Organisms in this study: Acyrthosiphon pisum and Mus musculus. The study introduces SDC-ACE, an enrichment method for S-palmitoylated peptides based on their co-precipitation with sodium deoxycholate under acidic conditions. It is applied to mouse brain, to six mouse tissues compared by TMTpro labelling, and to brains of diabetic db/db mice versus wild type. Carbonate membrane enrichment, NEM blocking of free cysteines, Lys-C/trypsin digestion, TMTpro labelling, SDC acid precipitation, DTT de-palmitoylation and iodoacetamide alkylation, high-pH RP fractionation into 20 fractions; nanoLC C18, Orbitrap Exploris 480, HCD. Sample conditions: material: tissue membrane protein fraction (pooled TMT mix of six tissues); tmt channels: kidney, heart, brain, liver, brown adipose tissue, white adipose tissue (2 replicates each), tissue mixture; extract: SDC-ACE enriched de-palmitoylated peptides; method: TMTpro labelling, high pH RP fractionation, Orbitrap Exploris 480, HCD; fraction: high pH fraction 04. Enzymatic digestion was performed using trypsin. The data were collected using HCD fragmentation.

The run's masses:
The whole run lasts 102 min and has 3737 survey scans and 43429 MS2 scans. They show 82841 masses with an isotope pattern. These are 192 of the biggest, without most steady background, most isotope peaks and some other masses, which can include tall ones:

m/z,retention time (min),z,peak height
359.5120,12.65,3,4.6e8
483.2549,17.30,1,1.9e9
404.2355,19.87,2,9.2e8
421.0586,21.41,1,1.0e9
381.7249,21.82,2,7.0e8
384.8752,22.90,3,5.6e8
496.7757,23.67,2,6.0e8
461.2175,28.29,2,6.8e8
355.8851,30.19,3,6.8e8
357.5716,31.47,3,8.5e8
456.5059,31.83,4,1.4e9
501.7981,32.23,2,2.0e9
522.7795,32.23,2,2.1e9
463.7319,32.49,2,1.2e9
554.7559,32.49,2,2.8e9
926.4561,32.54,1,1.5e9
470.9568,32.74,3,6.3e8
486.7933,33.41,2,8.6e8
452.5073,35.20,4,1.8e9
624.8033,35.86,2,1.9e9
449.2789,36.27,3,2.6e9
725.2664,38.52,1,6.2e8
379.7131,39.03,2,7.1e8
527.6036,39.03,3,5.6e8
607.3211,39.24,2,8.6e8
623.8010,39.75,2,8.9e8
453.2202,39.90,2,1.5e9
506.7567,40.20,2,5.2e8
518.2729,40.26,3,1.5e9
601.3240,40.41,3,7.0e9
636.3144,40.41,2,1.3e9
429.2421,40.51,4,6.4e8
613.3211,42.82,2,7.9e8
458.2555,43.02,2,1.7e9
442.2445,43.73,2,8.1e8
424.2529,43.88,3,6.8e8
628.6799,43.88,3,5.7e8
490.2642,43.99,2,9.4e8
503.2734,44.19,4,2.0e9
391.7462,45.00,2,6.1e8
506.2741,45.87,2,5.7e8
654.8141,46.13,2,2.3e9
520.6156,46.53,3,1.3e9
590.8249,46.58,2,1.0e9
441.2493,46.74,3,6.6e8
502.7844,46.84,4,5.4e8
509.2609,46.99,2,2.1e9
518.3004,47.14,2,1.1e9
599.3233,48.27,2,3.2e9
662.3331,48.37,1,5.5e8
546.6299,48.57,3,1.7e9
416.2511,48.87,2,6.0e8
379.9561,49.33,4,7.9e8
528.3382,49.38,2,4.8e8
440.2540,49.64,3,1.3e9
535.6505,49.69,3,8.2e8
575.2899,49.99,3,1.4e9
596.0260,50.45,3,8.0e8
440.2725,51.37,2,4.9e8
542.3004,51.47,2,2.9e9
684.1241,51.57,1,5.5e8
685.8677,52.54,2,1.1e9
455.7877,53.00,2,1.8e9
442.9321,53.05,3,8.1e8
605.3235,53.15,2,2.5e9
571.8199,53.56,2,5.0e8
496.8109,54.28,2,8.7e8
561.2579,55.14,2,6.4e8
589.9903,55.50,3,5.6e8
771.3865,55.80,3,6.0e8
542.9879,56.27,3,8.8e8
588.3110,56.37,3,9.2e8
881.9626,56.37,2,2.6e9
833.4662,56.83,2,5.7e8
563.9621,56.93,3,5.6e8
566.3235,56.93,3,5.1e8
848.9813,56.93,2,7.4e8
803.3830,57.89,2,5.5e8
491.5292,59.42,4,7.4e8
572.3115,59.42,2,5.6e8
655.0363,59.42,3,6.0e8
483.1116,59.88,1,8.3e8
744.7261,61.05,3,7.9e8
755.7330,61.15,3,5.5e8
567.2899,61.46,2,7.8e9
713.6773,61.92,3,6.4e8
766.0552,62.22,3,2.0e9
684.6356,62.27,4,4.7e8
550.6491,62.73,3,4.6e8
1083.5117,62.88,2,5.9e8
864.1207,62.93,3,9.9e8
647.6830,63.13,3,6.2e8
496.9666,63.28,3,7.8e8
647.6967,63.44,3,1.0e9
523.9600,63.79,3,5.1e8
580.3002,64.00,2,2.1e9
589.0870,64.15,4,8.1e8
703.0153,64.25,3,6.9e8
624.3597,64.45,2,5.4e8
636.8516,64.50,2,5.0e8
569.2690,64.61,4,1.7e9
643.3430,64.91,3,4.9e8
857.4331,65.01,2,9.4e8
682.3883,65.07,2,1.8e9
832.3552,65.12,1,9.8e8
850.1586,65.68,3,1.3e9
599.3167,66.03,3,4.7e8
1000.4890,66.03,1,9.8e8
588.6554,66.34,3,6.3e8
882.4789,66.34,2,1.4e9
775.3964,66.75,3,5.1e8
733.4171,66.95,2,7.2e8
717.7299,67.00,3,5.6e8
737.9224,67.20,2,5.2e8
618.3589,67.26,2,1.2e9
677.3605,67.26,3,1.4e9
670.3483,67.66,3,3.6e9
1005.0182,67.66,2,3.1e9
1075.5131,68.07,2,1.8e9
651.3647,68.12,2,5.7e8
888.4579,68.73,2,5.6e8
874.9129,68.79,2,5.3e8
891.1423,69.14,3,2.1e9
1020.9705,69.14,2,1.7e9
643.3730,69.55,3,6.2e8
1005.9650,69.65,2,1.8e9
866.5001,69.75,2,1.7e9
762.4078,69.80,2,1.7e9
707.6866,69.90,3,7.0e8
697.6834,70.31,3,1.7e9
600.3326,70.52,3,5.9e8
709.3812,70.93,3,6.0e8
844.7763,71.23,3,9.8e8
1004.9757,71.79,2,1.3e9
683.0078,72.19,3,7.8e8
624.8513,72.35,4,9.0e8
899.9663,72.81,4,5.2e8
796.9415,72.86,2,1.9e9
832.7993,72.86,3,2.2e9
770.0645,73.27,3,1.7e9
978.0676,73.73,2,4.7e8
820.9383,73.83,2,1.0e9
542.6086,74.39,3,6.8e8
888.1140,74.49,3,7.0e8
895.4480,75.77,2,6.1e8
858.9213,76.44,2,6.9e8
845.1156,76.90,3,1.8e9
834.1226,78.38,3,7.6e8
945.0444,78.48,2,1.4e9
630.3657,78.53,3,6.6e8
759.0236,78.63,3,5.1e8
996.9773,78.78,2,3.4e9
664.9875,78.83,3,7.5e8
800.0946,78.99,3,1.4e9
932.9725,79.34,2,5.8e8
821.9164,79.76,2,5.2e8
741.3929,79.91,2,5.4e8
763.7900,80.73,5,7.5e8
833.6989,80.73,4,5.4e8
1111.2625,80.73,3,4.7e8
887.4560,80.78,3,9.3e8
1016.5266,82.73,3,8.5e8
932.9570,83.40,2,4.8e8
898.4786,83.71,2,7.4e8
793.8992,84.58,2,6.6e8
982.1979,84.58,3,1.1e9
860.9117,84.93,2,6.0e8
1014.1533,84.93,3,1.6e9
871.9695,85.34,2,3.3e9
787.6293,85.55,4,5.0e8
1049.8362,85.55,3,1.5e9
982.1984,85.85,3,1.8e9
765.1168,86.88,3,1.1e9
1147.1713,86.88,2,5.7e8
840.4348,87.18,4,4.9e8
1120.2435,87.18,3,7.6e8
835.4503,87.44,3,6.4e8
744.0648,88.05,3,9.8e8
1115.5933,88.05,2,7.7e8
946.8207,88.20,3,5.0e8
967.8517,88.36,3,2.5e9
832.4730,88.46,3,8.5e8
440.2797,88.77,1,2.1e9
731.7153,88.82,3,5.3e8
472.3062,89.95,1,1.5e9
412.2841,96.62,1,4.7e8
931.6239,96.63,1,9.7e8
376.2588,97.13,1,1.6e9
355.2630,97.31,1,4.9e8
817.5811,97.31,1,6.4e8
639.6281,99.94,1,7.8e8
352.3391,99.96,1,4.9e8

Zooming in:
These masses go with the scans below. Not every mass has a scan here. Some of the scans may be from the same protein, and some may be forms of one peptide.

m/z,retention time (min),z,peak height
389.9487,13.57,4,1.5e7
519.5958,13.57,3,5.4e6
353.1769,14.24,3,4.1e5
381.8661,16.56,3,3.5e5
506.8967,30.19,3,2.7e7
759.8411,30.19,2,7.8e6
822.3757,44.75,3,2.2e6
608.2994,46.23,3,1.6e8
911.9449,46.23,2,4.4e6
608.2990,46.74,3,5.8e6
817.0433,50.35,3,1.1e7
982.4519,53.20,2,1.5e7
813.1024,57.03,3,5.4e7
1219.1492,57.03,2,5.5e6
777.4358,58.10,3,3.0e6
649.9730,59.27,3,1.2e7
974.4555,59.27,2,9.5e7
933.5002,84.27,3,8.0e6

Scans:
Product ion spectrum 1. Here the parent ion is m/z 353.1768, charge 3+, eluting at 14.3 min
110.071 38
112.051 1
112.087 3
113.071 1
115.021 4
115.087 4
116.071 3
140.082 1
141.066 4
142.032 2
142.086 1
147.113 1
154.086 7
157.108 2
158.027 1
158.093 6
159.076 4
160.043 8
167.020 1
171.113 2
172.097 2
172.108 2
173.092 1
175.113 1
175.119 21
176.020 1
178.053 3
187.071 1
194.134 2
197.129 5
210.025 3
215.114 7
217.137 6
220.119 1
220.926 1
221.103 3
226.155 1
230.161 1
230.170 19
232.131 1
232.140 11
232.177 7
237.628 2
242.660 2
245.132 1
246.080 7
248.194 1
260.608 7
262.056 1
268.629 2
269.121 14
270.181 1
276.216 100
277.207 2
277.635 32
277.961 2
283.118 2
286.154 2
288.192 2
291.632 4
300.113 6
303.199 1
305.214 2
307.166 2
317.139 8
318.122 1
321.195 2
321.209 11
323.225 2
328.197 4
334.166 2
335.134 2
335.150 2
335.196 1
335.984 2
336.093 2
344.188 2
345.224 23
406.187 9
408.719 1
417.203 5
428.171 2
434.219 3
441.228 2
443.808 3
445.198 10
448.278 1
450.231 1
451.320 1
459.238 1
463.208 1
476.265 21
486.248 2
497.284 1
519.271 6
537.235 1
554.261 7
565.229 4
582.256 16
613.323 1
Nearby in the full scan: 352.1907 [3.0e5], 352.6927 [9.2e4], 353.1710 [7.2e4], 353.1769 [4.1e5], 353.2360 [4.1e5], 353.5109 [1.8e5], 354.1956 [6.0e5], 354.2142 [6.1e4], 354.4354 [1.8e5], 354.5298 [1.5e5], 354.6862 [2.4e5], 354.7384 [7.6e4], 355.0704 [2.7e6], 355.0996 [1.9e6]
Marked peaks: 175.119 [y1+] | 232.140 [y2+] | 345.224 [y3+] | 476.265 [y4+] | 613.323 [y5+] | 307.166 [y5++] | 317.139 [b2+] | 445.198 [b3+] | 582.256 [b4+] | 291.632 [b4++] | 157.108 [y1-H2O+] | 158.093 [y1-NH3+] | 215.114 [y2-NH3+] | 328.197 [y3-NH3+] | 459.238 [y4-NH3+] | 300.113 [b2-NH3+] | 428.171 [b3-NH3+] | 565.229 [b4-NH3+] | 283.118 [b4-NH3++] | 417.203 [a3+] | 554.261 [a4+] | 110.071 [Imm-H] | 112.087 [Imm-R-NH3]
First choice: C(cam)RQHMIGR, 0.99
From: Laminin subunit beta-2 (Lamb2, Q61292)

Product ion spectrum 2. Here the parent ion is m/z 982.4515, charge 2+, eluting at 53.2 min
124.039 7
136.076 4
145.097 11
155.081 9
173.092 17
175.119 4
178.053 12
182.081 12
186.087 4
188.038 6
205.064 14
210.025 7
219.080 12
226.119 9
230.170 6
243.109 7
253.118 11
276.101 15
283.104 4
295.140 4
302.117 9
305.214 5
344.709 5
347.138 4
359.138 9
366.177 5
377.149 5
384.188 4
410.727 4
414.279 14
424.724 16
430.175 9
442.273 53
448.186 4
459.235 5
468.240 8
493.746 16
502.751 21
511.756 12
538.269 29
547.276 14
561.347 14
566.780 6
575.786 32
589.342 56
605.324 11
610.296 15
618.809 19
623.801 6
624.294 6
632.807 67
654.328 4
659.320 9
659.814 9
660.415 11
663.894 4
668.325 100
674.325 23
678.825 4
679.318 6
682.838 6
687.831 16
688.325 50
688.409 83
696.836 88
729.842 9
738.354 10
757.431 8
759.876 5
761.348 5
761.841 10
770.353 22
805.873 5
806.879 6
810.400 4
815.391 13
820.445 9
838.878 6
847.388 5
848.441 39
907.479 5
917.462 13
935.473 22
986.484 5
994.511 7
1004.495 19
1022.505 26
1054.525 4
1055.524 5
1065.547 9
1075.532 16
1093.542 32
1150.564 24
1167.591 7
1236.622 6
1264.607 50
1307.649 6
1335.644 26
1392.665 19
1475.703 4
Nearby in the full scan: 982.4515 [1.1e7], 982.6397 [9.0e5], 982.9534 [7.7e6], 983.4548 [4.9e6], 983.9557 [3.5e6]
Marked peaks: 182.081 [y1+] | 253.118 [y2+] | 442.273 [b1+] | 589.342 [b2+] | 688.409 [b3+] | 848.441 [b4+] | 935.473 [b5+] | 1022.505 [b6+] | 1093.542 [b7+] | 1150.564 [b8+] | 575.786 [b8++] | 1264.607 [b9+] | 632.807 [b9++] | 1335.644 [b10+] | 668.325 [b10++] | 1392.665 [b11+] | 696.836 [b11++] | 770.353 [b12++] | 805.873 [b13++] | 917.462 [b5-H2O+] | 1004.495 [b6-H2O+] | 1075.532 [b7-H2O+] | 566.780 [b8-H2O++] | 623.801 [b9-H2O++] | 624.294 [b9-NH3++] | 659.320 [b10-H2O++] | 659.814 [b10-NH3++] | 687.831 [b11-H2O++] | 688.325 [b11-NH3++] | 1475.703 [b12-CH4SO+] | 761.348 [b12-H2O++] | 761.841 [b12-NH3++] | 847.388 [b14-H2O++] | 414.279 [a1+] | 561.347 [a2+] | 660.415 [a3+] | 820.445 [a4+] | 907.479 [a5+] | 994.511 [a6+] | 1065.547 [a7+] | 1307.649 [a10+] | 145.097 [AT-CO internal] | 155.081 [AT-H2O internal] | 173.092 [AT internal] | 186.087 [NA internal] | 205.064 [GM(ox) internal] | 219.080 [M(ox)A internal] | 243.109 [AGN internal] | 276.101 [AGM(ox) internal] | 347.138 [VC(cam)S internal] | 377.149 [GM(ox)AT internal] | 136.076 [Imm-Y] | 305.214 [cleaved tag]
First choice: (tmtpro)-HFVC(cam)SSAGNAGM(ox)ATAY, 0.99
From: L-serine dehydratase/L-threonine deaminase (Sds, Q8VBT2)

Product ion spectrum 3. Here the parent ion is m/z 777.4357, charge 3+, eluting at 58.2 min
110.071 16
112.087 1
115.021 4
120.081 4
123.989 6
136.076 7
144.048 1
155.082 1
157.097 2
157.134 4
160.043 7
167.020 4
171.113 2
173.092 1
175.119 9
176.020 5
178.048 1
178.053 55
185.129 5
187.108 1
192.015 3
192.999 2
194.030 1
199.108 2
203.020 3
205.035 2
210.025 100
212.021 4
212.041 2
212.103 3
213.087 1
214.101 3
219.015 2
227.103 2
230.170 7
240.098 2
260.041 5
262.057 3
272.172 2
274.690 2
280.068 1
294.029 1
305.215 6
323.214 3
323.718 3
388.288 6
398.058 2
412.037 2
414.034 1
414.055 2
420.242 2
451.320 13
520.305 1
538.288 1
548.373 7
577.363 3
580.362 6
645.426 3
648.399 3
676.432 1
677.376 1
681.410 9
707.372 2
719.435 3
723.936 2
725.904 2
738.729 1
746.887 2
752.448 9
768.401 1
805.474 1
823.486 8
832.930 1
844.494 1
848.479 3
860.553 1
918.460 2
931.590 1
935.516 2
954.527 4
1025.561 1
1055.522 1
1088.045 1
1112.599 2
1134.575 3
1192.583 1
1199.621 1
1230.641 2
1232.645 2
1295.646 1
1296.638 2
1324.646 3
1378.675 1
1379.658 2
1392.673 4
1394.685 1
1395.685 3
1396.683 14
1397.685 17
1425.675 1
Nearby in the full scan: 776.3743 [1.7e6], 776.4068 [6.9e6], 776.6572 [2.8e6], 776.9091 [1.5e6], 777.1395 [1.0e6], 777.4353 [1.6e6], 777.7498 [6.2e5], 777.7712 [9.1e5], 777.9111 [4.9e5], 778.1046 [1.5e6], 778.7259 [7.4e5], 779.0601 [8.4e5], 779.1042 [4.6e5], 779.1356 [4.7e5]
Marked peaks: 451.320 [y1+] | 580.362 [y2+] | 681.410 [y3+] | 752.448 [y4+] | 823.486 [y5+] | 954.527 [y6+] | 1025.561 [y7+] | 1112.599 [y8+] | 1199.621 [y9+] | 185.129 [b2+] | 860.553 [b6+] | 931.590 [b7+] | 805.474 [y5-H2O+] | 157.134 [a2+] | 305.215 [cleaved tag]
First choice: ALVSGK(tmtpro)AAESSAMAATEK(tmtpro), 0.90
From: NADH dehydrogenase [ubiquinone] 1 alpha subcomplex subunit 7 (Ndufa7, Q9Z1P6)

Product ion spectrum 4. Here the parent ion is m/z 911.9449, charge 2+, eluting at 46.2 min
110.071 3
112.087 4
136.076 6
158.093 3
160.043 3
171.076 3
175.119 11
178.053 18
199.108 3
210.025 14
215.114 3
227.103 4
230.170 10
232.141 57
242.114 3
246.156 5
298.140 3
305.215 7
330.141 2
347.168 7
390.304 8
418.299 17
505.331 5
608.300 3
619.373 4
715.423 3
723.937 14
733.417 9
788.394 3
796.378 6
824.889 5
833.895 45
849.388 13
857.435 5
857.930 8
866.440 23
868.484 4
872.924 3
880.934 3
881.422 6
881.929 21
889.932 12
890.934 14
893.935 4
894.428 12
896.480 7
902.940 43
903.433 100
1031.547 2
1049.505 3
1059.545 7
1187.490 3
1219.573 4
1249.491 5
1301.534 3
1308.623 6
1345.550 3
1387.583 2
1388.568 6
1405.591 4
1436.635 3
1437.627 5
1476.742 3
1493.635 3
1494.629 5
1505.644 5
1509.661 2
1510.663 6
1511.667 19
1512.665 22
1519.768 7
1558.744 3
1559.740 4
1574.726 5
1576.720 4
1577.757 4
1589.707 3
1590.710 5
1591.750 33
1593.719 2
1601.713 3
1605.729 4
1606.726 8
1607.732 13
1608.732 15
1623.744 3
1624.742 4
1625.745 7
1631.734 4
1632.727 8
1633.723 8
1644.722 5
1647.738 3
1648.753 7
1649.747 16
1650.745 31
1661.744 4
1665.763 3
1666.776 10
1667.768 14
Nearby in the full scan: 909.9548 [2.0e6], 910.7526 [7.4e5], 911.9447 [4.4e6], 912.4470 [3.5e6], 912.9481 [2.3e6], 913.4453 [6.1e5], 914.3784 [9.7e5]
Marked peaks: 175.119 [y1+] | 232.141 [y2+] | 347.168 [y3+] | 1405.591 [y11+] | 418.299 [b1+] | 505.331 [b2+] | 619.373 [b3+] | 733.417 [b4+] | 896.480 [b5+] | 1059.545 [b6+] | 1219.573 [b7+] | 1591.750 [b10+] | 796.378 [b10++] | 824.889 [b11++] | 158.093 [y1-NH3+] | 215.114 [y2-NH3+] | 330.141 [y3-NH3+] | 1187.490 [y9-NH3+] | 1301.534 [y10-NH3+] | 1387.583 [y11-H2O+] | 1388.568 [y11-NH3+] | 1574.726 [b10-NH3+] | 1631.734 [b11-NH3+] | 390.304 [a1+] | 868.484 [a5+] | 1031.547 [a6+] | 902.940 [precursor-H2O++] | 903.433 [precursor-NH3++] | 112.087 [Imm-R-NH3] | 136.076 [Imm-Y] | 305.215 [cleaved tag]
First choice: (tmtpro)-LSNNYYC(cam)TRDGR, 0.99
From: NADH dehydrogenase [ubiquinone] 1 alpha subcomplex subunit 7 (Ndufa7, Q9Z1P6)

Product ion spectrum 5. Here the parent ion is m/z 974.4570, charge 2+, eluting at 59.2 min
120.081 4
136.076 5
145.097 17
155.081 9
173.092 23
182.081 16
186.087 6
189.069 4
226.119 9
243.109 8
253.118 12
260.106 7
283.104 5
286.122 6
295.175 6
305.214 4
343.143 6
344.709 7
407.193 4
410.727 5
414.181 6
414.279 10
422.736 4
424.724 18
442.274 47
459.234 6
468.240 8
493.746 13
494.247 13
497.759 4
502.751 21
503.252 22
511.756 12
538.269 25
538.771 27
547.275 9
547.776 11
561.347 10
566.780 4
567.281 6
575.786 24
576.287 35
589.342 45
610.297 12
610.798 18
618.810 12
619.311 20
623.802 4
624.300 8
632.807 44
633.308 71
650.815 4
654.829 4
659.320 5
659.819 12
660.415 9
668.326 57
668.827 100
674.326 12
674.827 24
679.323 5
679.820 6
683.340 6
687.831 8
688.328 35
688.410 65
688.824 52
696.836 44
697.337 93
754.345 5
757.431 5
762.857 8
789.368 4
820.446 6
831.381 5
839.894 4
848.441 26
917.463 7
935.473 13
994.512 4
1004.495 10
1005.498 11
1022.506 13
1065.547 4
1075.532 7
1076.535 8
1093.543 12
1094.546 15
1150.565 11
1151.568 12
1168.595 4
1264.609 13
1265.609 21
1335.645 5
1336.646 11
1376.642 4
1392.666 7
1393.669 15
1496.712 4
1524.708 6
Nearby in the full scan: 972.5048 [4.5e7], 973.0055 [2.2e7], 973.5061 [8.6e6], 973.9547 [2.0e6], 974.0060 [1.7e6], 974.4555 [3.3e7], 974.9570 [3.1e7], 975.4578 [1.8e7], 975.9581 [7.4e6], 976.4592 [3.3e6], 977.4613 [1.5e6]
Compared with scan 2, this peptide measures about 15.99 Da lighter. Shared peaks include that scan's b9+, b9++, b10+, b10++, b11+, b11++, y1+ and y2+.
Marked peaks: 182.081 [y1+] | 253.118 [y2+] | 442.274 [b1+] | 589.342 [b2+] | 688.410 [b3+] | 848.441 [b4+] | 935.473 [b5+] | 1022.506 [b6+] | 1093.543 [b7+] | 1150.565 [b8+] | 575.786 [b8++] | 1264.609 [b9+] | 632.807 [b9++] | 1335.645 [b10+] | 668.326 [b10++] | 1392.666 [b11+] | 696.836 [b11++] | 407.193 [y4-H2O+] | 917.463 [b5-H2O+] | 1004.495 [b6-H2O+] | 1075.532 [b7-H2O+] | 566.780 [b8-H2O++] | 623.802 [b9-H2O++] | 659.320 [b10-H2O++] | 687.831 [b11-H2O++] | 688.328 [b11-NH3++] | 789.368 [b13-NH3++] | 839.894 [b14-NH3++] | 414.279 [a1+] | 561.347 [a2+] | 660.415 [a3+] | 820.446 [a4+] | 994.512 [a6+] | 1065.547 [a7+] | 243.109 [AGN internal] | 260.106 [AGM internal] | 120.081 [Imm-F] | 136.076 [Imm-Y] | 305.214 [cleaved tag] | 567.281 [b8-H2O++ 13C] | 688.824 [b11-NH3++ 13C] | 1005.498 [b6-H2O+ 13C] | 1076.535 [b7-H2O+ 13C] | 1094.546 [b7+ 13C] | 1151.568 [b8+ 13C]
First choice: (tmtpro)-HFVC(cam)SSAGNAGMATAY, 0.99
From: L-serine dehydratase/L-threonine deaminase (Sds, Q8VBT2)

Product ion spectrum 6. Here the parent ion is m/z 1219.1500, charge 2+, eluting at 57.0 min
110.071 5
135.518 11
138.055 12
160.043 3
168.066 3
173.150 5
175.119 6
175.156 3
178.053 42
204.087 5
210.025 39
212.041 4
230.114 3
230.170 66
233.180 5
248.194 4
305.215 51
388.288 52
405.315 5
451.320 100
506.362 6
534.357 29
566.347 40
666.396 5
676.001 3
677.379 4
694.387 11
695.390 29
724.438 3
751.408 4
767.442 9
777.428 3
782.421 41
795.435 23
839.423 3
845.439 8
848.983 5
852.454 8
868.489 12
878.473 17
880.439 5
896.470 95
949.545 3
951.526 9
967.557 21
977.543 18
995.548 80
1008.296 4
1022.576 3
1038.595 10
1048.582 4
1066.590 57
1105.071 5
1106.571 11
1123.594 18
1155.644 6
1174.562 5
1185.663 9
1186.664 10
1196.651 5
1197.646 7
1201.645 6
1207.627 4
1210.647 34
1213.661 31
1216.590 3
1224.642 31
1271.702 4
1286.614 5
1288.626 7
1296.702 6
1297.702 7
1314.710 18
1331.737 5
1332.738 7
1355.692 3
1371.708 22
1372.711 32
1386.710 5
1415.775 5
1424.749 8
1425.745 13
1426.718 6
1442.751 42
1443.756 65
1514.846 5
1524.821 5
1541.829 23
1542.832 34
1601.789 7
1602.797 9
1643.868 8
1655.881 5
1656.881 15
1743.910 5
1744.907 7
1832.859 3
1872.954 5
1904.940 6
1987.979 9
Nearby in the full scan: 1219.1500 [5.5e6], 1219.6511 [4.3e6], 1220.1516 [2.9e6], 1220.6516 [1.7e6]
Marked peaks: 451.320 [y1+] | 566.347 [y2+] | 695.390 [y3+] | 782.421 [y4+] | 1123.594 [y7+] | 1224.642 [y8+] | 1371.708 [y9+] | 1743.910 [y13+] | 534.357 [b2+] | 694.387 [b3+] | 795.435 [b4+] | 995.548 [b6+] | 1066.590 [b7+] | 1213.661 [b8+] | 1314.710 [b9+] | 1541.829 [b11+] | 1655.881 [b12+] | 677.379 [y3-H2O+] | 1106.571 [y7-NH3+] | 1987.979 [y15-NH3+] | 777.428 [b4-H2O+] | 878.473 [b5-H2O+] | 977.543 [b6-H2O+] | 1048.582 [b7-H2O+] | 1296.702 [b9-H2O+] | 1424.749 [b10-H2O+] | 1425.745 [b10-NH3+] | 405.315 [a1+] | 506.362 [a2+] | 666.396 [a3+] | 767.442 [a4+] | 967.557 [a6+] | 1038.595 [a7+] | 1185.663 [a8+] | 1210.647 [precursor-NH3++] | 230.114 [TQ internal] | 305.215 [cleaved tag] | 1186.664 [a8+ 13C] | 1297.702 [b9-H2O+ 13C] | 1372.711 [y9+ 13C] | 1542.832 [b11+ 13C] | 1744.907 [y13+ 13C]
First choice: K(tmtpro)TC(cam)TTVAFTQVNSEDK(tmtpro), 0.85 / (tmtpro)-KTC(cam)TTVAFTQVNSEDK(tmtpro), 0.15
From: Large ribosomal subunit protein eL8 (Rpl7a, P12970)

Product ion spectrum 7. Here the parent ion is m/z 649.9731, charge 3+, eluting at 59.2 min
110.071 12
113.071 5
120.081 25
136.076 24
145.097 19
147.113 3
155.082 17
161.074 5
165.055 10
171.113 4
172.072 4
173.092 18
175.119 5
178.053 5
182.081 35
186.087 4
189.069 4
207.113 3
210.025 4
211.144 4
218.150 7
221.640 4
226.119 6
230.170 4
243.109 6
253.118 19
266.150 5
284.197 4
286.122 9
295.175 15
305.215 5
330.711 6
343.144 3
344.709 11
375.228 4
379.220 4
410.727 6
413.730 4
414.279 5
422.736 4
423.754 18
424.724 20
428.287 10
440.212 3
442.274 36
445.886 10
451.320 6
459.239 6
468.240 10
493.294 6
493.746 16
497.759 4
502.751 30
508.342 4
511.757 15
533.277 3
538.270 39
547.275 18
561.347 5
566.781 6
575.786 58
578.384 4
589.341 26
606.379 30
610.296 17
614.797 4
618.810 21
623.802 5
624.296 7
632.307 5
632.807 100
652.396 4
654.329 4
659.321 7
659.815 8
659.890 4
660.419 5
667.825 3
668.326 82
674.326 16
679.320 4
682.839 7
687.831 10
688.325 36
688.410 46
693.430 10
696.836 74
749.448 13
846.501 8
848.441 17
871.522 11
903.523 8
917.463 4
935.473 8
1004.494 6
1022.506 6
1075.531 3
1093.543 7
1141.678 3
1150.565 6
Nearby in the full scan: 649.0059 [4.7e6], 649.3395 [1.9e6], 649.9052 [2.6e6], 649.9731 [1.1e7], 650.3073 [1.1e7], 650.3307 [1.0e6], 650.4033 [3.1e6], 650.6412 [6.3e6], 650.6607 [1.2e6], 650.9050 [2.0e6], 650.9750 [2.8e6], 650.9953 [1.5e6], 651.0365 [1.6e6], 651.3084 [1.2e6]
The same neutral mass as scan 5, at another charge and at about the same time. The peaks in common include scan 5's b7+, b8+, b8++, b9++, b10++, b11++, y1+ and y2+.
Marked peaks: 182.081 [y1+] | 253.118 [y2+] | 442.274 [b1+] | 221.640 [b1++] | 589.341 [b2+] | 295.175 [b2++] | 688.410 [b3+] | 344.709 [b3++] | 848.441 [b4+] | 424.724 [b4++] | 935.473 [b5+] | 468.240 [b5++] | 1022.506 [b6+] | 511.757 [b6++] | 1093.543 [b7+] | 547.275 [b7++] | 1150.565 [b8+] | 575.786 [b8++] | 632.807 [b9++] | 668.326 [b10++] | 696.836 [b11++] | 917.463 [b5-H2O+] | 459.239 [b5-H2O++] | 1004.494 [b6-H2O+] | 502.751 [b6-H2O++] | 1075.531 [b7-H2O+] | 538.270 [b7-H2O++] | 566.781 [b8-H2O++] | 623.802 [b9-H2O++] | 624.296 [b9-NH3++] | 659.321 [b10-H2O++] | 659.815 [b10-NH3++] | 687.831 [b11-H2O++] | 688.325 [b11-NH3++] | 414.279 [a1+] | 561.347 [a2+] | 660.419 [a3+] | 145.097 [AT-CO internal] | 155.082 [AT-H2O internal] | 161.074 [GM-CO internal] | 172.072 [GN internal] | 173.092 [AT internal] | 186.087 [NA internal] | 189.069 [GM internal] | 243.109 [AGN internal] | 110.071 [Imm-H] | 120.081 [Imm-F] | 136.076 [Imm-Y] | 305.215 [cleaved tag]
First choice: (tmtpro)-HFVC(cam)SSAGNAGMATAY, 0.99
From: L-serine dehydratase/L-threonine deaminase (Sds, Q8VBT2)

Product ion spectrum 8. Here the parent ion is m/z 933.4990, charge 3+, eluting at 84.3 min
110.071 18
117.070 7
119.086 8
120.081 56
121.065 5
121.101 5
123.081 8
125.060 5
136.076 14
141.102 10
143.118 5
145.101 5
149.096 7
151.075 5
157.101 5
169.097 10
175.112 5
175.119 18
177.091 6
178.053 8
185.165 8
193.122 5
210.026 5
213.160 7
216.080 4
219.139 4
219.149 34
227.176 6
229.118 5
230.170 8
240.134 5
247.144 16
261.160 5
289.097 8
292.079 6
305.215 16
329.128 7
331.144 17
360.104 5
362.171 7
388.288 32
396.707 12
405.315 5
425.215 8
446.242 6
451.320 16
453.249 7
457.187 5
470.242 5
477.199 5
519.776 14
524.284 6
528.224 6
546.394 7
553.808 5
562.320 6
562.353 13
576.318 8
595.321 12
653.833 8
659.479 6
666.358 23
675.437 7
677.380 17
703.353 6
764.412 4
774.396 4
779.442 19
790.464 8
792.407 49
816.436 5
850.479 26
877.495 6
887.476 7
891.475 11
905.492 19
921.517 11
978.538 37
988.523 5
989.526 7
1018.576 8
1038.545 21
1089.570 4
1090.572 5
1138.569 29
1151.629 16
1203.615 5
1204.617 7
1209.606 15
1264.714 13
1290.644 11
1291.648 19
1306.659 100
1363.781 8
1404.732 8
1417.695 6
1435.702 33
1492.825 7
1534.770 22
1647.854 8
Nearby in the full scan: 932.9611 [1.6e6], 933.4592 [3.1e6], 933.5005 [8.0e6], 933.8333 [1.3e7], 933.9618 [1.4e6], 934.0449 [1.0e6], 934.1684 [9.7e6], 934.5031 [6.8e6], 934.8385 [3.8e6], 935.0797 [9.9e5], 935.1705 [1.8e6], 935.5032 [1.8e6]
Marked peaks: 175.119 [y1+] | 425.215 [y3+] | 524.284 [y4+] | 595.321 [y5+] | 666.358 [y6+] | 779.442 [y7+] | 850.479 [y8+] | 921.517 [y9+] | 978.538 [y10+] | 1138.569 [y11+] | 1209.606 [y12+] | 1306.659 [y13+] | 653.833 [y13++] | 1435.702 [y14+] | 1534.770 [y15+] | 1647.854 [y16+] | 247.144 [b2+] | 362.171 [b3+] | 477.199 [b4+] | 1038.545 [b6+] | 519.776 [b6++] | 1151.629 [b7+] | 576.318 [b7++] | 1264.714 [b8+] | 1363.781 [b9+] | 1492.825 [b10+] | 1417.695 [y14-H2O+] | 219.149 [a2+] | 141.102 [PA-CO internal] | 169.097 [PA internal] | 185.165 [LV-CO internal] | 213.160 [LV internal] | 227.176 [IL internal] | 229.118 [VE internal] | 289.097 [AC(cam)G internal] | 329.128 [PAC(cam) internal] | 360.104 [DDE internal] | 457.187 [PAC(cam)GA internal] | 528.224 [PAC(cam)GAA internal] | 546.394 [K(tmtpro)I internal] | 562.353 [EK(tmtpro) internal] | 659.479 [K(tmtpro)IL internal] | 675.437 [EK(tmtpro)I internal] | 677.380 [DEK(tmtpro) internal] | 790.464 [DEK(tmtpro)I internal] | 792.407 [DDEK(tmtpro) internal] | 120.081 [Imm-F] | 136.076 [Imm-Y] | 305.215 [cleaved tag]
First choice: FVDDEK(tmtpro)ILVEPAC(cam)GAALAAVYSR, 0.99
From: L-serine dehydratase/L-threonine deaminase (Sds, Q8VBT2)

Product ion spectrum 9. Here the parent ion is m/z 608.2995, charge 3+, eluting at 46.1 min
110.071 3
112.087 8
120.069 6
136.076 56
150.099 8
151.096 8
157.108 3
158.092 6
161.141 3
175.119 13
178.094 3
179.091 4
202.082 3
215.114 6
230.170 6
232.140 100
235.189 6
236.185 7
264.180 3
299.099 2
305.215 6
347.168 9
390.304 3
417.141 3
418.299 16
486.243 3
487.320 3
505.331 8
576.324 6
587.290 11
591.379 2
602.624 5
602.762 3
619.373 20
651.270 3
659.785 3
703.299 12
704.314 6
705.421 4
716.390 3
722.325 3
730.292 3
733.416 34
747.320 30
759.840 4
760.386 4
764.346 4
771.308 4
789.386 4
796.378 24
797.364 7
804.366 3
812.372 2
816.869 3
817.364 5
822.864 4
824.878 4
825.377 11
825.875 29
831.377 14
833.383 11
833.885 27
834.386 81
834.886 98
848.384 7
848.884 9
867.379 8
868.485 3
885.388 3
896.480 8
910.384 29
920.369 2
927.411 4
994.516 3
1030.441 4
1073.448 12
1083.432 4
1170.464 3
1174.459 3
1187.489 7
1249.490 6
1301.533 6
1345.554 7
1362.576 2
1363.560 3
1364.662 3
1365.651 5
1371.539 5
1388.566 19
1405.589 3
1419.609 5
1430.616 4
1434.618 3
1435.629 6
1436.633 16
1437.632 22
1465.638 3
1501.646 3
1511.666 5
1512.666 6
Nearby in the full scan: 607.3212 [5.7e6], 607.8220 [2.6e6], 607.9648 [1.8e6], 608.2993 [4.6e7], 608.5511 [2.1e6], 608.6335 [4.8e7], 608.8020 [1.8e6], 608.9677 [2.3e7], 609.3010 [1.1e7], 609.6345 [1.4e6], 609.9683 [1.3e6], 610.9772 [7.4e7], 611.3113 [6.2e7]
The same neutral mass as scan 4, in a different charge state and at about the same time. Recurring here: that scan's b3+, b4+, b5+, b10++, y1+, y2+, y3+ and y11+.
Marked peaks: 175.119 [y1+] | 232.140 [y2+] | 347.168 [y3+] | 764.346 [y6+] | 927.411 [y7+] | 602.762 [y9++] | 659.785 [y10++] | 1405.589 [y11+] | 703.299 [y11++] | 418.299 [b1+] | 505.331 [b2+] | 619.373 [b3+] | 733.416 [b4+] | 896.480 [b5+] | 796.378 [b10++] | 157.108 [y1-H2O+] | 158.092 [y1-NH3+] | 215.114 [y2-NH3+] | 486.243 [y4-NH3+] | 587.290 [y5-NH3+] | 747.320 [y6-NH3+] | 910.384 [y7-NH3+] | 1073.448 [y8-NH3+] | 1187.489 [y9-NH3+] | 1301.533 [y10-NH3+] | 651.270 [y10-NH3++] | 1388.566 [y11-NH3+] | 487.320 [b2-H2O+] | 716.390 [b4-NH3+] | 390.304 [a1+] | 591.379 [a3+] | 705.421 [a4+] | 868.485 [a5+] | 602.624 [precursor-NH3+++] | 202.082 [SN internal] | 112.087 [Imm-R-NH3] | 136.076 [Imm-Y] | 305.215 [cleaved tag]
First choice: (tmtpro)-LSNNYYC(cam)TRDGR, 0.99
From: NADH dehydrogenase [ubiquinone] 1 alpha subcomplex subunit 7 (Ndufa7, Q9Z1P6)

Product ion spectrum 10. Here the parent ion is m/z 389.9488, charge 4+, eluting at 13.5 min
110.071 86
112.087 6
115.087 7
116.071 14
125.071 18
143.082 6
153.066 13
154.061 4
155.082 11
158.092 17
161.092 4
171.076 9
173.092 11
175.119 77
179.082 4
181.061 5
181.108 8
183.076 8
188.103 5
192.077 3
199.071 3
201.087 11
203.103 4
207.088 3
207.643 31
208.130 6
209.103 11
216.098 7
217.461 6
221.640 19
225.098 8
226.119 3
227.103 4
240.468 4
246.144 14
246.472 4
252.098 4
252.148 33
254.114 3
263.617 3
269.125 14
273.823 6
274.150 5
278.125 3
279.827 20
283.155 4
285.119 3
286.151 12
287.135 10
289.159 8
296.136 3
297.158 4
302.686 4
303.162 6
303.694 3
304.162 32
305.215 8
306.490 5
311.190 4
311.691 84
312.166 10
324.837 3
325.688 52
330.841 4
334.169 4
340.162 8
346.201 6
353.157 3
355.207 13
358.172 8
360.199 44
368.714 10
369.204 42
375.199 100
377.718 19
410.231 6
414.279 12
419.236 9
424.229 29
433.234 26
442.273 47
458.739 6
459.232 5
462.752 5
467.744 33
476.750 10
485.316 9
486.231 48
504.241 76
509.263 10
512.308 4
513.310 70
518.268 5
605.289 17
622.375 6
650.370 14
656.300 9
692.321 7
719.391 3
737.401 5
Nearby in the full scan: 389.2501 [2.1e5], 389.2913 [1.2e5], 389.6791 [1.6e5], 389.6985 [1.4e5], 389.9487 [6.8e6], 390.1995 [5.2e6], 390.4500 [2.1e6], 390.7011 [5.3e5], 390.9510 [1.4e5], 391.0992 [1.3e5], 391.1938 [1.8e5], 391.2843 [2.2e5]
Marked peaks: 175.119 [y1+] | 304.162 [y2+] | 375.199 [y3+] | 188.103 [y3++] | 504.241 [y4+] | 605.289 [y5+] | 692.321 [y6+] | 442.273 [b1+] | 221.640 [b1++] | 513.310 [b2+] | 650.370 [b3+] | 325.688 [b3++] | 217.461 [b3+++] | 737.401 [b4+] | 369.204 [b4++] | 246.472 [b4+++] | 433.234 [b5++] | 289.159 [b5+++] | 476.750 [b6++] | 158.092 [y1-NH3+] | 286.151 [y2-H2O+] | 287.135 [y2-NH3+] | 358.172 [y3-NH3+] | 486.231 [y4-H2O+] | 719.391 [b4-H2O+] | 360.199 [b4-H2O++] | 424.229 [b5-H2O++] | 467.744 [b6-H2O++] | 518.268 [b7-H2O++] | 414.279 [a1+] | 485.316 [a2+] | 622.375 [a3+] | 173.092 [EA-CO internal] | 181.108 [AH-CO internal] | 183.076 [EA-H2O internal] | 201.087 [EA internal] | 207.088 [HS-H2O internal] | 209.103 [AH internal] | 216.098 [SQ internal] | 225.098 [HS internal] | 278.125 [AHS-H2O internal] | 296.136 [AHS internal] | 353.157 [HSQ internal] | 110.071 [Imm-H] | 112.087 [Imm-R-NH3] | 305.215 [cleaved tag]
First choice: (tmtpro)-HAHSQSTEAER, 0.99
From: Laminin subunit beta-2 (Lamb2, Q61292)

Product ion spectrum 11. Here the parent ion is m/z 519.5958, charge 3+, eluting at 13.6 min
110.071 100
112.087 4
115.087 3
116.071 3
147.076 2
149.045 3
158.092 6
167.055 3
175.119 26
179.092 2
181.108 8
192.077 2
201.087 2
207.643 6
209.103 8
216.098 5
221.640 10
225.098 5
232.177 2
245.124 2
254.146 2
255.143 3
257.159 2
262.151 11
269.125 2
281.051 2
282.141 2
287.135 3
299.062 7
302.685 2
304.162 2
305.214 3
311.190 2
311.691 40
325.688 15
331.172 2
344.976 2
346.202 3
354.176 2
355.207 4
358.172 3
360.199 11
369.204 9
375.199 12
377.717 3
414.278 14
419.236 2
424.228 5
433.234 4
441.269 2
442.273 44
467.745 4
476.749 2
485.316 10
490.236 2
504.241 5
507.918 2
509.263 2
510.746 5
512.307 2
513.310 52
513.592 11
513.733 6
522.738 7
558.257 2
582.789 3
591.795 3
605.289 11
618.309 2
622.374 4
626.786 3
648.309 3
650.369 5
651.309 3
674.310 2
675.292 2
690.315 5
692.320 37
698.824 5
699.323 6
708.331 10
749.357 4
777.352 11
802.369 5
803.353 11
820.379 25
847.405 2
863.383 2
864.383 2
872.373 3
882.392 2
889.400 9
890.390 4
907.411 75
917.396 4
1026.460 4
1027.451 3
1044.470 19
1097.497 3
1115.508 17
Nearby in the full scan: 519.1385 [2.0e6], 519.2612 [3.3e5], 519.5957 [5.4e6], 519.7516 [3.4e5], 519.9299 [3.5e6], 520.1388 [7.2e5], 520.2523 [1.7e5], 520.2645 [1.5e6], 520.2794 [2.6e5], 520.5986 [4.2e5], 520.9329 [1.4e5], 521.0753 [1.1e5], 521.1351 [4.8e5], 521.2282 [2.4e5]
Same neutral mass as scan 10, in a different charge state and at about the same time. Recurring here: that scan's b5++, b6++, y1+, y2+, y3+, y4+, y5+ and y6+.
Marked peaks: 175.119 [y1+] | 304.162 [y2+] | 375.199 [y3+] | 504.241 [y4+] | 605.289 [y5+] | 692.320 [y6+] | 820.379 [y7+] | 907.411 [y8+] | 1044.470 [y9+] | 522.738 [y9++] | 1115.508 [y10+] | 558.257 [y10++] | 442.273 [b1+] | 221.640 [b1++] | 513.310 [b2+] | 257.159 [b2++] | 650.369 [b3+] | 325.688 [b3++] | 369.204 [b4++] | 433.234 [b5++] | 476.749 [b6++] | 591.795 [b8++] | 158.092 [y1-NH3+] | 287.135 [y2-NH3+] | 358.172 [y3-NH3+] | 674.310 [y6-H2O+] | 675.292 [y6-NH3+] | 802.369 [y7-H2O+] | 803.353 [y7-NH3+] | 889.400 [y8-H2O+] | 890.390 [y8-NH3+] | 1026.460 [y9-H2O+] | 1027.451 [y9-NH3+] | 513.733 [y9-H2O++] | 1097.497 [y10-H2O+] | 360.199 [b4-H2O++] | 424.228 [b5-H2O++] | 467.745 [b6-H2O++] | 582.789 [b8-H2O++] | 618.309 [b9-H2O++] | 414.278 [a1+] | 485.316 [a2+] | 622.374 [a3+] | 513.592 [precursor-H2O+++] | 181.108 [AH-CO internal] | 201.087 [EA internal] | 209.103 [AH internal] | 216.098 [SQ internal] | 225.098 [HS internal] | 110.071 [Imm-H] | 112.087 [Imm-R-NH3] | 305.214 [cleaved tag]
First choice: (tmtpro)-HAHSQSTEAER, 0.99
From: Laminin subunit beta-2 (Lamb2, Q61292)

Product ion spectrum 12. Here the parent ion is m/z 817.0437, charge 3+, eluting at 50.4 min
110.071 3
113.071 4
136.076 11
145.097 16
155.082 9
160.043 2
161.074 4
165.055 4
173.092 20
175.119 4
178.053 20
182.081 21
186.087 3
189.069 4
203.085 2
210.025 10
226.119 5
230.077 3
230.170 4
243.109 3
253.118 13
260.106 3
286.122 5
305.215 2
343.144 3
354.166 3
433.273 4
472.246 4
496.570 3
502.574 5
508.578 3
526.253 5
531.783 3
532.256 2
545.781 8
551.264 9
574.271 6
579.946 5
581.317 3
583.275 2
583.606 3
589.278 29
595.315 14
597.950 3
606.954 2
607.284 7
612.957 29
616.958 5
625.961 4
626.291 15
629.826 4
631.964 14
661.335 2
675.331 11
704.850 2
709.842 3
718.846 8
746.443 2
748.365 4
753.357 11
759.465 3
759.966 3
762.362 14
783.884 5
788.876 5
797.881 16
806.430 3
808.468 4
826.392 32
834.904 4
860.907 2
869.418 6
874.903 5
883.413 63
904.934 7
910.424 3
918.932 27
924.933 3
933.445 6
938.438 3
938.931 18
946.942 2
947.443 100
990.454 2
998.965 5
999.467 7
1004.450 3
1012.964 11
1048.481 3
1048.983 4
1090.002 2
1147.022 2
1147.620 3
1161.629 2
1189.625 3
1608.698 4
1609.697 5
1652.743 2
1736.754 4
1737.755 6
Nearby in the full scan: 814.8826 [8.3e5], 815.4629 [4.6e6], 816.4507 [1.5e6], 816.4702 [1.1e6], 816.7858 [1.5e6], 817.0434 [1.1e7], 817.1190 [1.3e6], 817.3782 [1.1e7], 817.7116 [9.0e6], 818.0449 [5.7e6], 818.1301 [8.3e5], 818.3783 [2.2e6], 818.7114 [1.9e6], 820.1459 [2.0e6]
Against scan 5, this peptide measures about 501.21 Da heavier. The peaks in common include scan 5's y1+ and y2+. Moved by the same mass, divided by the ion's charge: scan 5's b3+ to 1189.625 (b7+ here), b8++ to 826.392 (b12++ here), b9++ to 883.413 (b13++ here), b10++ to 918.932 (b14++ here), b11++ to 947.443 (b15++ here).
Marked peaks: 182.081 [y1+] | 253.118 [y2+] | 354.166 [y3+] | 433.273 [b1+] | 806.430 [b4+] | 472.246 [b5++] | 545.781 [b6++] | 1189.625 [b7+] | 595.315 [b7++] | 675.331 [b8++] | 718.846 [b9++] | 762.362 [b10++] | 797.881 [b11++] | 826.392 [b12++] | 883.413 [b13++] | 918.932 [b14++] | 947.443 [b15++] | 1012.964 [b16++] | 1048.481 [b17++] | 709.842 [b9-H2O++] | 753.357 [b10-H2O++] | 788.876 [b11-H2O++] | 874.903 [b13-NH3++] | 910.424 [b14-NH3++] | 938.438 [b15-H2O++] | 938.931 [b15-NH3++] | 1004.450 [b16-NH3++] | 1090.002 [b18-H2O++] | 1161.629 [a7+] | 145.097 [AT-CO internal] | 155.082 [AT-H2O internal] | 161.074 [GM-CO internal] | 173.092 [AT internal] | 186.087 [NA internal] | 189.069 [GM internal] | 203.085 [MA internal] | 243.109 [AGN internal] | 260.106 [VC(cam) internal] | 110.071 [Imm-H] | 136.076 [Imm-Y] | 305.215 [cleaved tag] | 1048.983 [b17++ 13C]
First choice: (tmtpro)-QGC(cam)RHFVC(cam)SSAGNAGMATAY, 0.99
From: L-serine dehydratase/L-threonine deaminase (Sds, Q8VBT2)

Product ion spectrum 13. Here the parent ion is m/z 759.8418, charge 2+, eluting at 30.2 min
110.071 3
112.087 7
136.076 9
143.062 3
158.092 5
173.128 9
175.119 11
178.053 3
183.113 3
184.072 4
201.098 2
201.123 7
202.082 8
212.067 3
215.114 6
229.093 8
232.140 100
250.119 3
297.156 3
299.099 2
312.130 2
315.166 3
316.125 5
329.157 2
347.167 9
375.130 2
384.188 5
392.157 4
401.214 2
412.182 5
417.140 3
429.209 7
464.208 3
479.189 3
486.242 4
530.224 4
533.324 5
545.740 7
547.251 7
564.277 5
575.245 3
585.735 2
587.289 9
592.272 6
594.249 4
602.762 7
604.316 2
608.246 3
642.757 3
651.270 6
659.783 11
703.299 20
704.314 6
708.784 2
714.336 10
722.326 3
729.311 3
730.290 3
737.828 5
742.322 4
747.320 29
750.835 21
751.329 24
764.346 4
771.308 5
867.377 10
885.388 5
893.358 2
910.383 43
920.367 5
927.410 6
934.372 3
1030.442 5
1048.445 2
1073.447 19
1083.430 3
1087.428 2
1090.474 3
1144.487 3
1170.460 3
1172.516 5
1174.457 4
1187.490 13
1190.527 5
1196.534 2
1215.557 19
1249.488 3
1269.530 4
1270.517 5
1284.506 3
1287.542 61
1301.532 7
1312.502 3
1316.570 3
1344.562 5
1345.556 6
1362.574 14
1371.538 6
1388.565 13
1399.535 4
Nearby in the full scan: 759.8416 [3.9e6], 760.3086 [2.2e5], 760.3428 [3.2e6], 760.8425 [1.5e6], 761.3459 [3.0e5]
Relative to scan 4, this peptide measures about 304.21 Da lighter. The peaks in common include that scan's y1+, y2+ and y3+. Shifted by that mass: that scan's b2+ to 201.123, b3+ to 315.166, b4+ to 429.209, b5+ to 592.272, b10+ to 1287.542.
Marked peaks: 175.119 [y1+] | 232.140 [y2+] | 347.167 [y3+] | 604.316 [y5+] | 764.346 [y6+] | 927.410 [y7+] | 464.208 [y7++] | 1090.474 [y8+] | 545.740 [y8++] | 602.762 [y9++] | 659.783 [y10++] | 703.299 [y11++] | 201.123 [b2+] | 315.166 [b3+] | 429.209 [b4+] | 592.272 [b5+] | 1172.516 [b9+] | 1287.542 [b10+] | 1344.562 [b11+] | 158.092 [y1-NH3+] | 215.114 [y2-NH3+] | 329.157 [y3-H2O+] | 486.242 [y4-NH3+] | 587.289 [y5-NH3+] | 747.320 [y6-NH3+] | 910.383 [y7-NH3+] | 1073.447 [y8-NH3+] | 1187.490 [y9-NH3+] | 594.249 [y9-NH3++] | 1301.532 [y10-NH3+] | 651.270 [y10-NH3++] | 1388.565 [y11-NH3+] | 183.113 [b2-H2O+] | 297.156 [b3-H2O+] | 412.182 [b4-NH3+] | 575.245 [b5-NH3+] | 1269.530 [b10-H2O+] | 1270.517 [b10-NH3+] | 173.128 [a2+] | 401.214 [a4+] | 564.277 [a5+] | 1316.570 [a11+] | 750.835 [precursor-H2O++] | 751.329 [precursor-NH3++] | 184.072 [SN-H2O internal] | 201.098 [NN-CO internal] | 202.082 [SN internal] | 229.093 [NN internal] | 316.125 [SNN internal] | 392.157 [NNY internal] | 479.189 [SNNY internal] | 112.087 [Imm-R-NH3] | 136.076 [Imm-Y] | 1345.556 [b11+ 13C]
First choice: LSNNYYC(cam)TRDGR, 0.99
From: NADH dehydrogenase [ubiquinone] 1 alpha subcomplex subunit 7 (Ndufa7, Q9Z1P6)

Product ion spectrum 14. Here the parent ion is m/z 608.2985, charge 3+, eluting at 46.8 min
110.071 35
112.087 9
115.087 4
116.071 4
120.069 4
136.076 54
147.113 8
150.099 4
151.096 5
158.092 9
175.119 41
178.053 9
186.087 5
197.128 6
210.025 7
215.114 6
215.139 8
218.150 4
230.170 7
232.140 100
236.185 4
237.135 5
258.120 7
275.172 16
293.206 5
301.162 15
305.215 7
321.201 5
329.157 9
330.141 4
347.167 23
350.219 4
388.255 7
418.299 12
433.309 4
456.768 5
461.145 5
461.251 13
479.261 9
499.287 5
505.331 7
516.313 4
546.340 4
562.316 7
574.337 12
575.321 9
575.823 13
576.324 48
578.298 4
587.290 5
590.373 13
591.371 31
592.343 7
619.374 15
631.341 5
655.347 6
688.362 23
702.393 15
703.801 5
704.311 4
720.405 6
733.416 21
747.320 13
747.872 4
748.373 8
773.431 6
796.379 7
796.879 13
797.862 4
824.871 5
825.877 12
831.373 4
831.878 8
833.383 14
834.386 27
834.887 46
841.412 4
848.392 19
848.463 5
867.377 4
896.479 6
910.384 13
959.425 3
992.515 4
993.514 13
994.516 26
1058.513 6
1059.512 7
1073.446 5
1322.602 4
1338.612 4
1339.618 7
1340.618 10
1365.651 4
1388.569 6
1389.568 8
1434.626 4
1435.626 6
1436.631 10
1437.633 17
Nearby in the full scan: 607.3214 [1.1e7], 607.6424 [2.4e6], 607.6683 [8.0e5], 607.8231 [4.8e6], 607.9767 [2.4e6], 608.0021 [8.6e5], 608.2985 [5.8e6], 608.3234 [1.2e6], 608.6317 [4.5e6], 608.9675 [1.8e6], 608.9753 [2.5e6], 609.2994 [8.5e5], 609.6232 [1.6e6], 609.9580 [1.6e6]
The same neutral mass as scan 4, in a different charge state. The peaks in common include scan 4's b2+, b3+, b4+, b5+, b10++, y1+, y2+ and y3+.
Marked peaks: 175.119 [y1+] | 232.140 [y2+] | 347.167 [y3+] | 418.299 [b1+] | 505.331 [b2+] | 619.374 [b3+] | 733.416 [b4+] | 896.479 [b5+] | 796.379 [b10++] | 158.092 [y1-NH3+] | 215.114 [y2-NH3+] | 329.157 [y3-H2O+] | 330.141 [y3-NH3+] | 587.290 [y5-NH3+] | 747.320 [y6-NH3+] | 910.384 [y7-NH3+] | 1073.446 [y8-NH3+] | 1388.569 [y11-NH3+] | 112.087 [Imm-R-NH3] | 136.076 [Imm-Y] | 305.215 [cleaved tag] | 796.879 [b10++ 13C] | 1389.568 [y11-NH3+ 13C]
First choice: (tmtpro)-LSNNYYC(cam)TRDGR, 0.99
From: NADH dehydrogenase [ubiquinone] 1 alpha subcomplex subunit 7 (Ndufa7, Q9Z1P6)

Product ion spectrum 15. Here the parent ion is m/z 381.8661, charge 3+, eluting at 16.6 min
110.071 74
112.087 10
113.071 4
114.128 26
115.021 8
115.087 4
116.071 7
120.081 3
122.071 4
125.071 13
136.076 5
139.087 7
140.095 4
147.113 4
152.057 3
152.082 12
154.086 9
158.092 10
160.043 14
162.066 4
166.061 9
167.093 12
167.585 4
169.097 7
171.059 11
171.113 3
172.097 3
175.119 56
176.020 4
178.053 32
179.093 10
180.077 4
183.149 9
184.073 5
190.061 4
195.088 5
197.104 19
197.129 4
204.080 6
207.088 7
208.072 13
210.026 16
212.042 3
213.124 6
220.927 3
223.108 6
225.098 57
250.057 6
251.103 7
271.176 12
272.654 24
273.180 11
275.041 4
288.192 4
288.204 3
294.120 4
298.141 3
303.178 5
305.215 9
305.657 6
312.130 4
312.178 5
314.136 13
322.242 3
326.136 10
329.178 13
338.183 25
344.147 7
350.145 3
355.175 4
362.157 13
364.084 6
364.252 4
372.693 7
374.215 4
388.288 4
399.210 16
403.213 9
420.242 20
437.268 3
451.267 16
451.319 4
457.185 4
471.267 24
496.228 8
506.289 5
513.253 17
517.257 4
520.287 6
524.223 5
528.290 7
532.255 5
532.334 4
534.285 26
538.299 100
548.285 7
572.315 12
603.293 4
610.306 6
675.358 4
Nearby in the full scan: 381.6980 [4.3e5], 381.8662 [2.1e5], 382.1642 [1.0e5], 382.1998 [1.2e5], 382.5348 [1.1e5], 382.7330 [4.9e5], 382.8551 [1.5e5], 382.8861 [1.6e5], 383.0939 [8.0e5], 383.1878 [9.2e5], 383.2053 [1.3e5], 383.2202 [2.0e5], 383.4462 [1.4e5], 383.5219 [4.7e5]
Marked peaks: 175.119 [y1+] | 312.178 [y2+] | 399.210 [y3+] | 513.253 [y4+] | 610.306 [y5+] | 305.657 [y5++] | 420.242 [b1+] | 534.285 [b2+] | 158.092 [y1-NH3+] | 496.228 [y4-NH3+] | 517.257 [b2-NH3+] | 506.289 [a2+] | 110.071 [Imm-H] | 112.087 [Imm-R-NH3] | 305.215 [cleaved tag]
First choice: (tmtpro)-DNPNSHR, 0.99
From: Laminin subunit beta-2 (Lamb2, Q61292)

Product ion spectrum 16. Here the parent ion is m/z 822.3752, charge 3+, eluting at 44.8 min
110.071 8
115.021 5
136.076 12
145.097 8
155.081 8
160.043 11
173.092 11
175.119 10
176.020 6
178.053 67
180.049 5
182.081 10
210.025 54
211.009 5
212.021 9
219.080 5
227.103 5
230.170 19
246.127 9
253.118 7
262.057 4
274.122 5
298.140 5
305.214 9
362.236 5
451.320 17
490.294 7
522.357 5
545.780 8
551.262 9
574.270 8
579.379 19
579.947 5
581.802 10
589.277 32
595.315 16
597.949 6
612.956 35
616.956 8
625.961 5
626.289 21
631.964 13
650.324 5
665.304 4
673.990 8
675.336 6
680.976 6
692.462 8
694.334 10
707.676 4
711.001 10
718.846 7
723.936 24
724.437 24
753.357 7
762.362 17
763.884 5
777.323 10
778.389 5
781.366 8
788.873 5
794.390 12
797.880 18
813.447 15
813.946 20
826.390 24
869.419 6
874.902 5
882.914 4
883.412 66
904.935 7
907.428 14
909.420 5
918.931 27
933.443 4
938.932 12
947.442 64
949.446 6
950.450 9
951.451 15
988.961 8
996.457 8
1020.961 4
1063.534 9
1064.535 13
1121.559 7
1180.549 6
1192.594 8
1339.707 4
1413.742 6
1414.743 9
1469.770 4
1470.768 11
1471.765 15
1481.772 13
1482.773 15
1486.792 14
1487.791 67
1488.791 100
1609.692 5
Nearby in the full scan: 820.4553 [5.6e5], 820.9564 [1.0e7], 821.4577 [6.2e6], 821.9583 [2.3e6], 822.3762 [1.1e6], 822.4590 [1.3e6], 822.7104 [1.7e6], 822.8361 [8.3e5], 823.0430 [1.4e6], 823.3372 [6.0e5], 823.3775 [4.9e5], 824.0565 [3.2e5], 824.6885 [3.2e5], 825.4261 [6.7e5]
Compared with scan 12, this peptide measures about 15.99 Da heavier. The peaks in common include that scan's b10++, b11++, b12++, b13++, b14++, b15++, y1+ and y2+. Moved by the same mass, divided by the ion's charge: that scan's b16++ to 1020.961.
Marked peaks: 182.081 [y1+] | 253.118 [y2+] | 490.294 [b2+] | 650.324 [b3+] | 545.780 [b6++] | 595.315 [b7++] | 675.336 [b8++] | 718.846 [b9++] | 762.362 [b10++] | 797.880 [b11++] | 826.390 [b12++] | 883.412 [b13++] | 918.931 [b14++] | 947.442 [b15++] | 1020.961 [b16++] | 753.357 [b10-H2O++] | 788.873 [b11-H2O++] | 874.902 [b13-NH3++] | 938.932 [b15-NH3++] | 110.071 [Imm-H] | 136.076 [Imm-Y] | 305.214 [cleaved tag]
First choice: (tmtpro)-QGC(cam)RHFVC(cam)SSAGNAGM(ox)ATAY, 0.98
From: L-serine dehydratase/L-threonine deaminase (Sds, Q8VBT2)

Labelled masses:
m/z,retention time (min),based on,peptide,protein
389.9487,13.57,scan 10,(tmtpro)-HAHSQSTEAER,Lamb2
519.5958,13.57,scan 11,(tmtpro)-HAHSQSTEAER,Lamb2
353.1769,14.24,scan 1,C(cam)RQHMIGR,Lamb2
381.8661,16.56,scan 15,(tmtpro)-DNPNSHR,Lamb2
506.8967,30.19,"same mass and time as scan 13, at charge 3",LSNNYYC(cam)TRDGR,Ndufa7
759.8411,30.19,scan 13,LSNNYYC(cam)TRDGR,Ndufa7
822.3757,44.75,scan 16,(tmtpro)-QGC(cam)RHFVC(cam)SSAGNAGM(ox)ATAY,Sds
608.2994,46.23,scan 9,(tmtpro)-LSNNYYC(cam)TRDGR,Ndufa7
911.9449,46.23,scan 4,(tmtpro)-LSNNYYC(cam)TRDGR,Ndufa7
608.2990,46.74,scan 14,(tmtpro)-LSNNYYC(cam)TRDGR,Ndufa7
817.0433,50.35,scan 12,(tmtpro)-QGC(cam)RHFVC(cam)SSAGNAGMATAY,Sds
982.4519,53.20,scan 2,(tmtpro)-HFVC(cam)SSAGNAGM(ox)ATAY,Sds
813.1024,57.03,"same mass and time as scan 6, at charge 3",K(tmtpro)TC(cam)TTVAFTQVNSEDK(tmtpro) (site uncertain),Rpl7a
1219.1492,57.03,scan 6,K(tmtpro)TC(cam)TTVAFTQVNSEDK(tmtpro) (site uncertain),Rpl7a
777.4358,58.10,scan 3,ALVSGK(tmtpro)AAESSAMAATEK(tmtpro),Ndufa7
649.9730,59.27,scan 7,(tmtpro)-HFVC(cam)SSAGNAGMATAY,Sds
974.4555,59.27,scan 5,(tmtpro)-HFVC(cam)SSAGNAGMATAY,Sds
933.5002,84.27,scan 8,FVDDEK(tmtpro)ILVEPAC(cam)GAALAAVYSR,Sds

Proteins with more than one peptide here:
- Scans 1, 10, 11 and 15: 3 peptides of Laminin subunit beta-2 (Lamb2, Q61292). These scans cover residues 104-110, 546-553 and 1336-1346 of its 1799 residues.
- Scans 2, 5, 7, 8, 12 and 16: 3 peptides of L-serine dehydratase/L-threonine deaminase (Sds, Q8VBT2). These scans cover residues 55-74 and 258-280 of its 327 residues.
- Scans 3, 4, 9, 13 and 14: 2 peptides of NADH dehydrogenase [ubiquinone] 1 alpha subcomplex subunit 7 (Ndufa7, Q9Z1P6). These scans cover residues 49-60 and 75-92 of its 113 residues.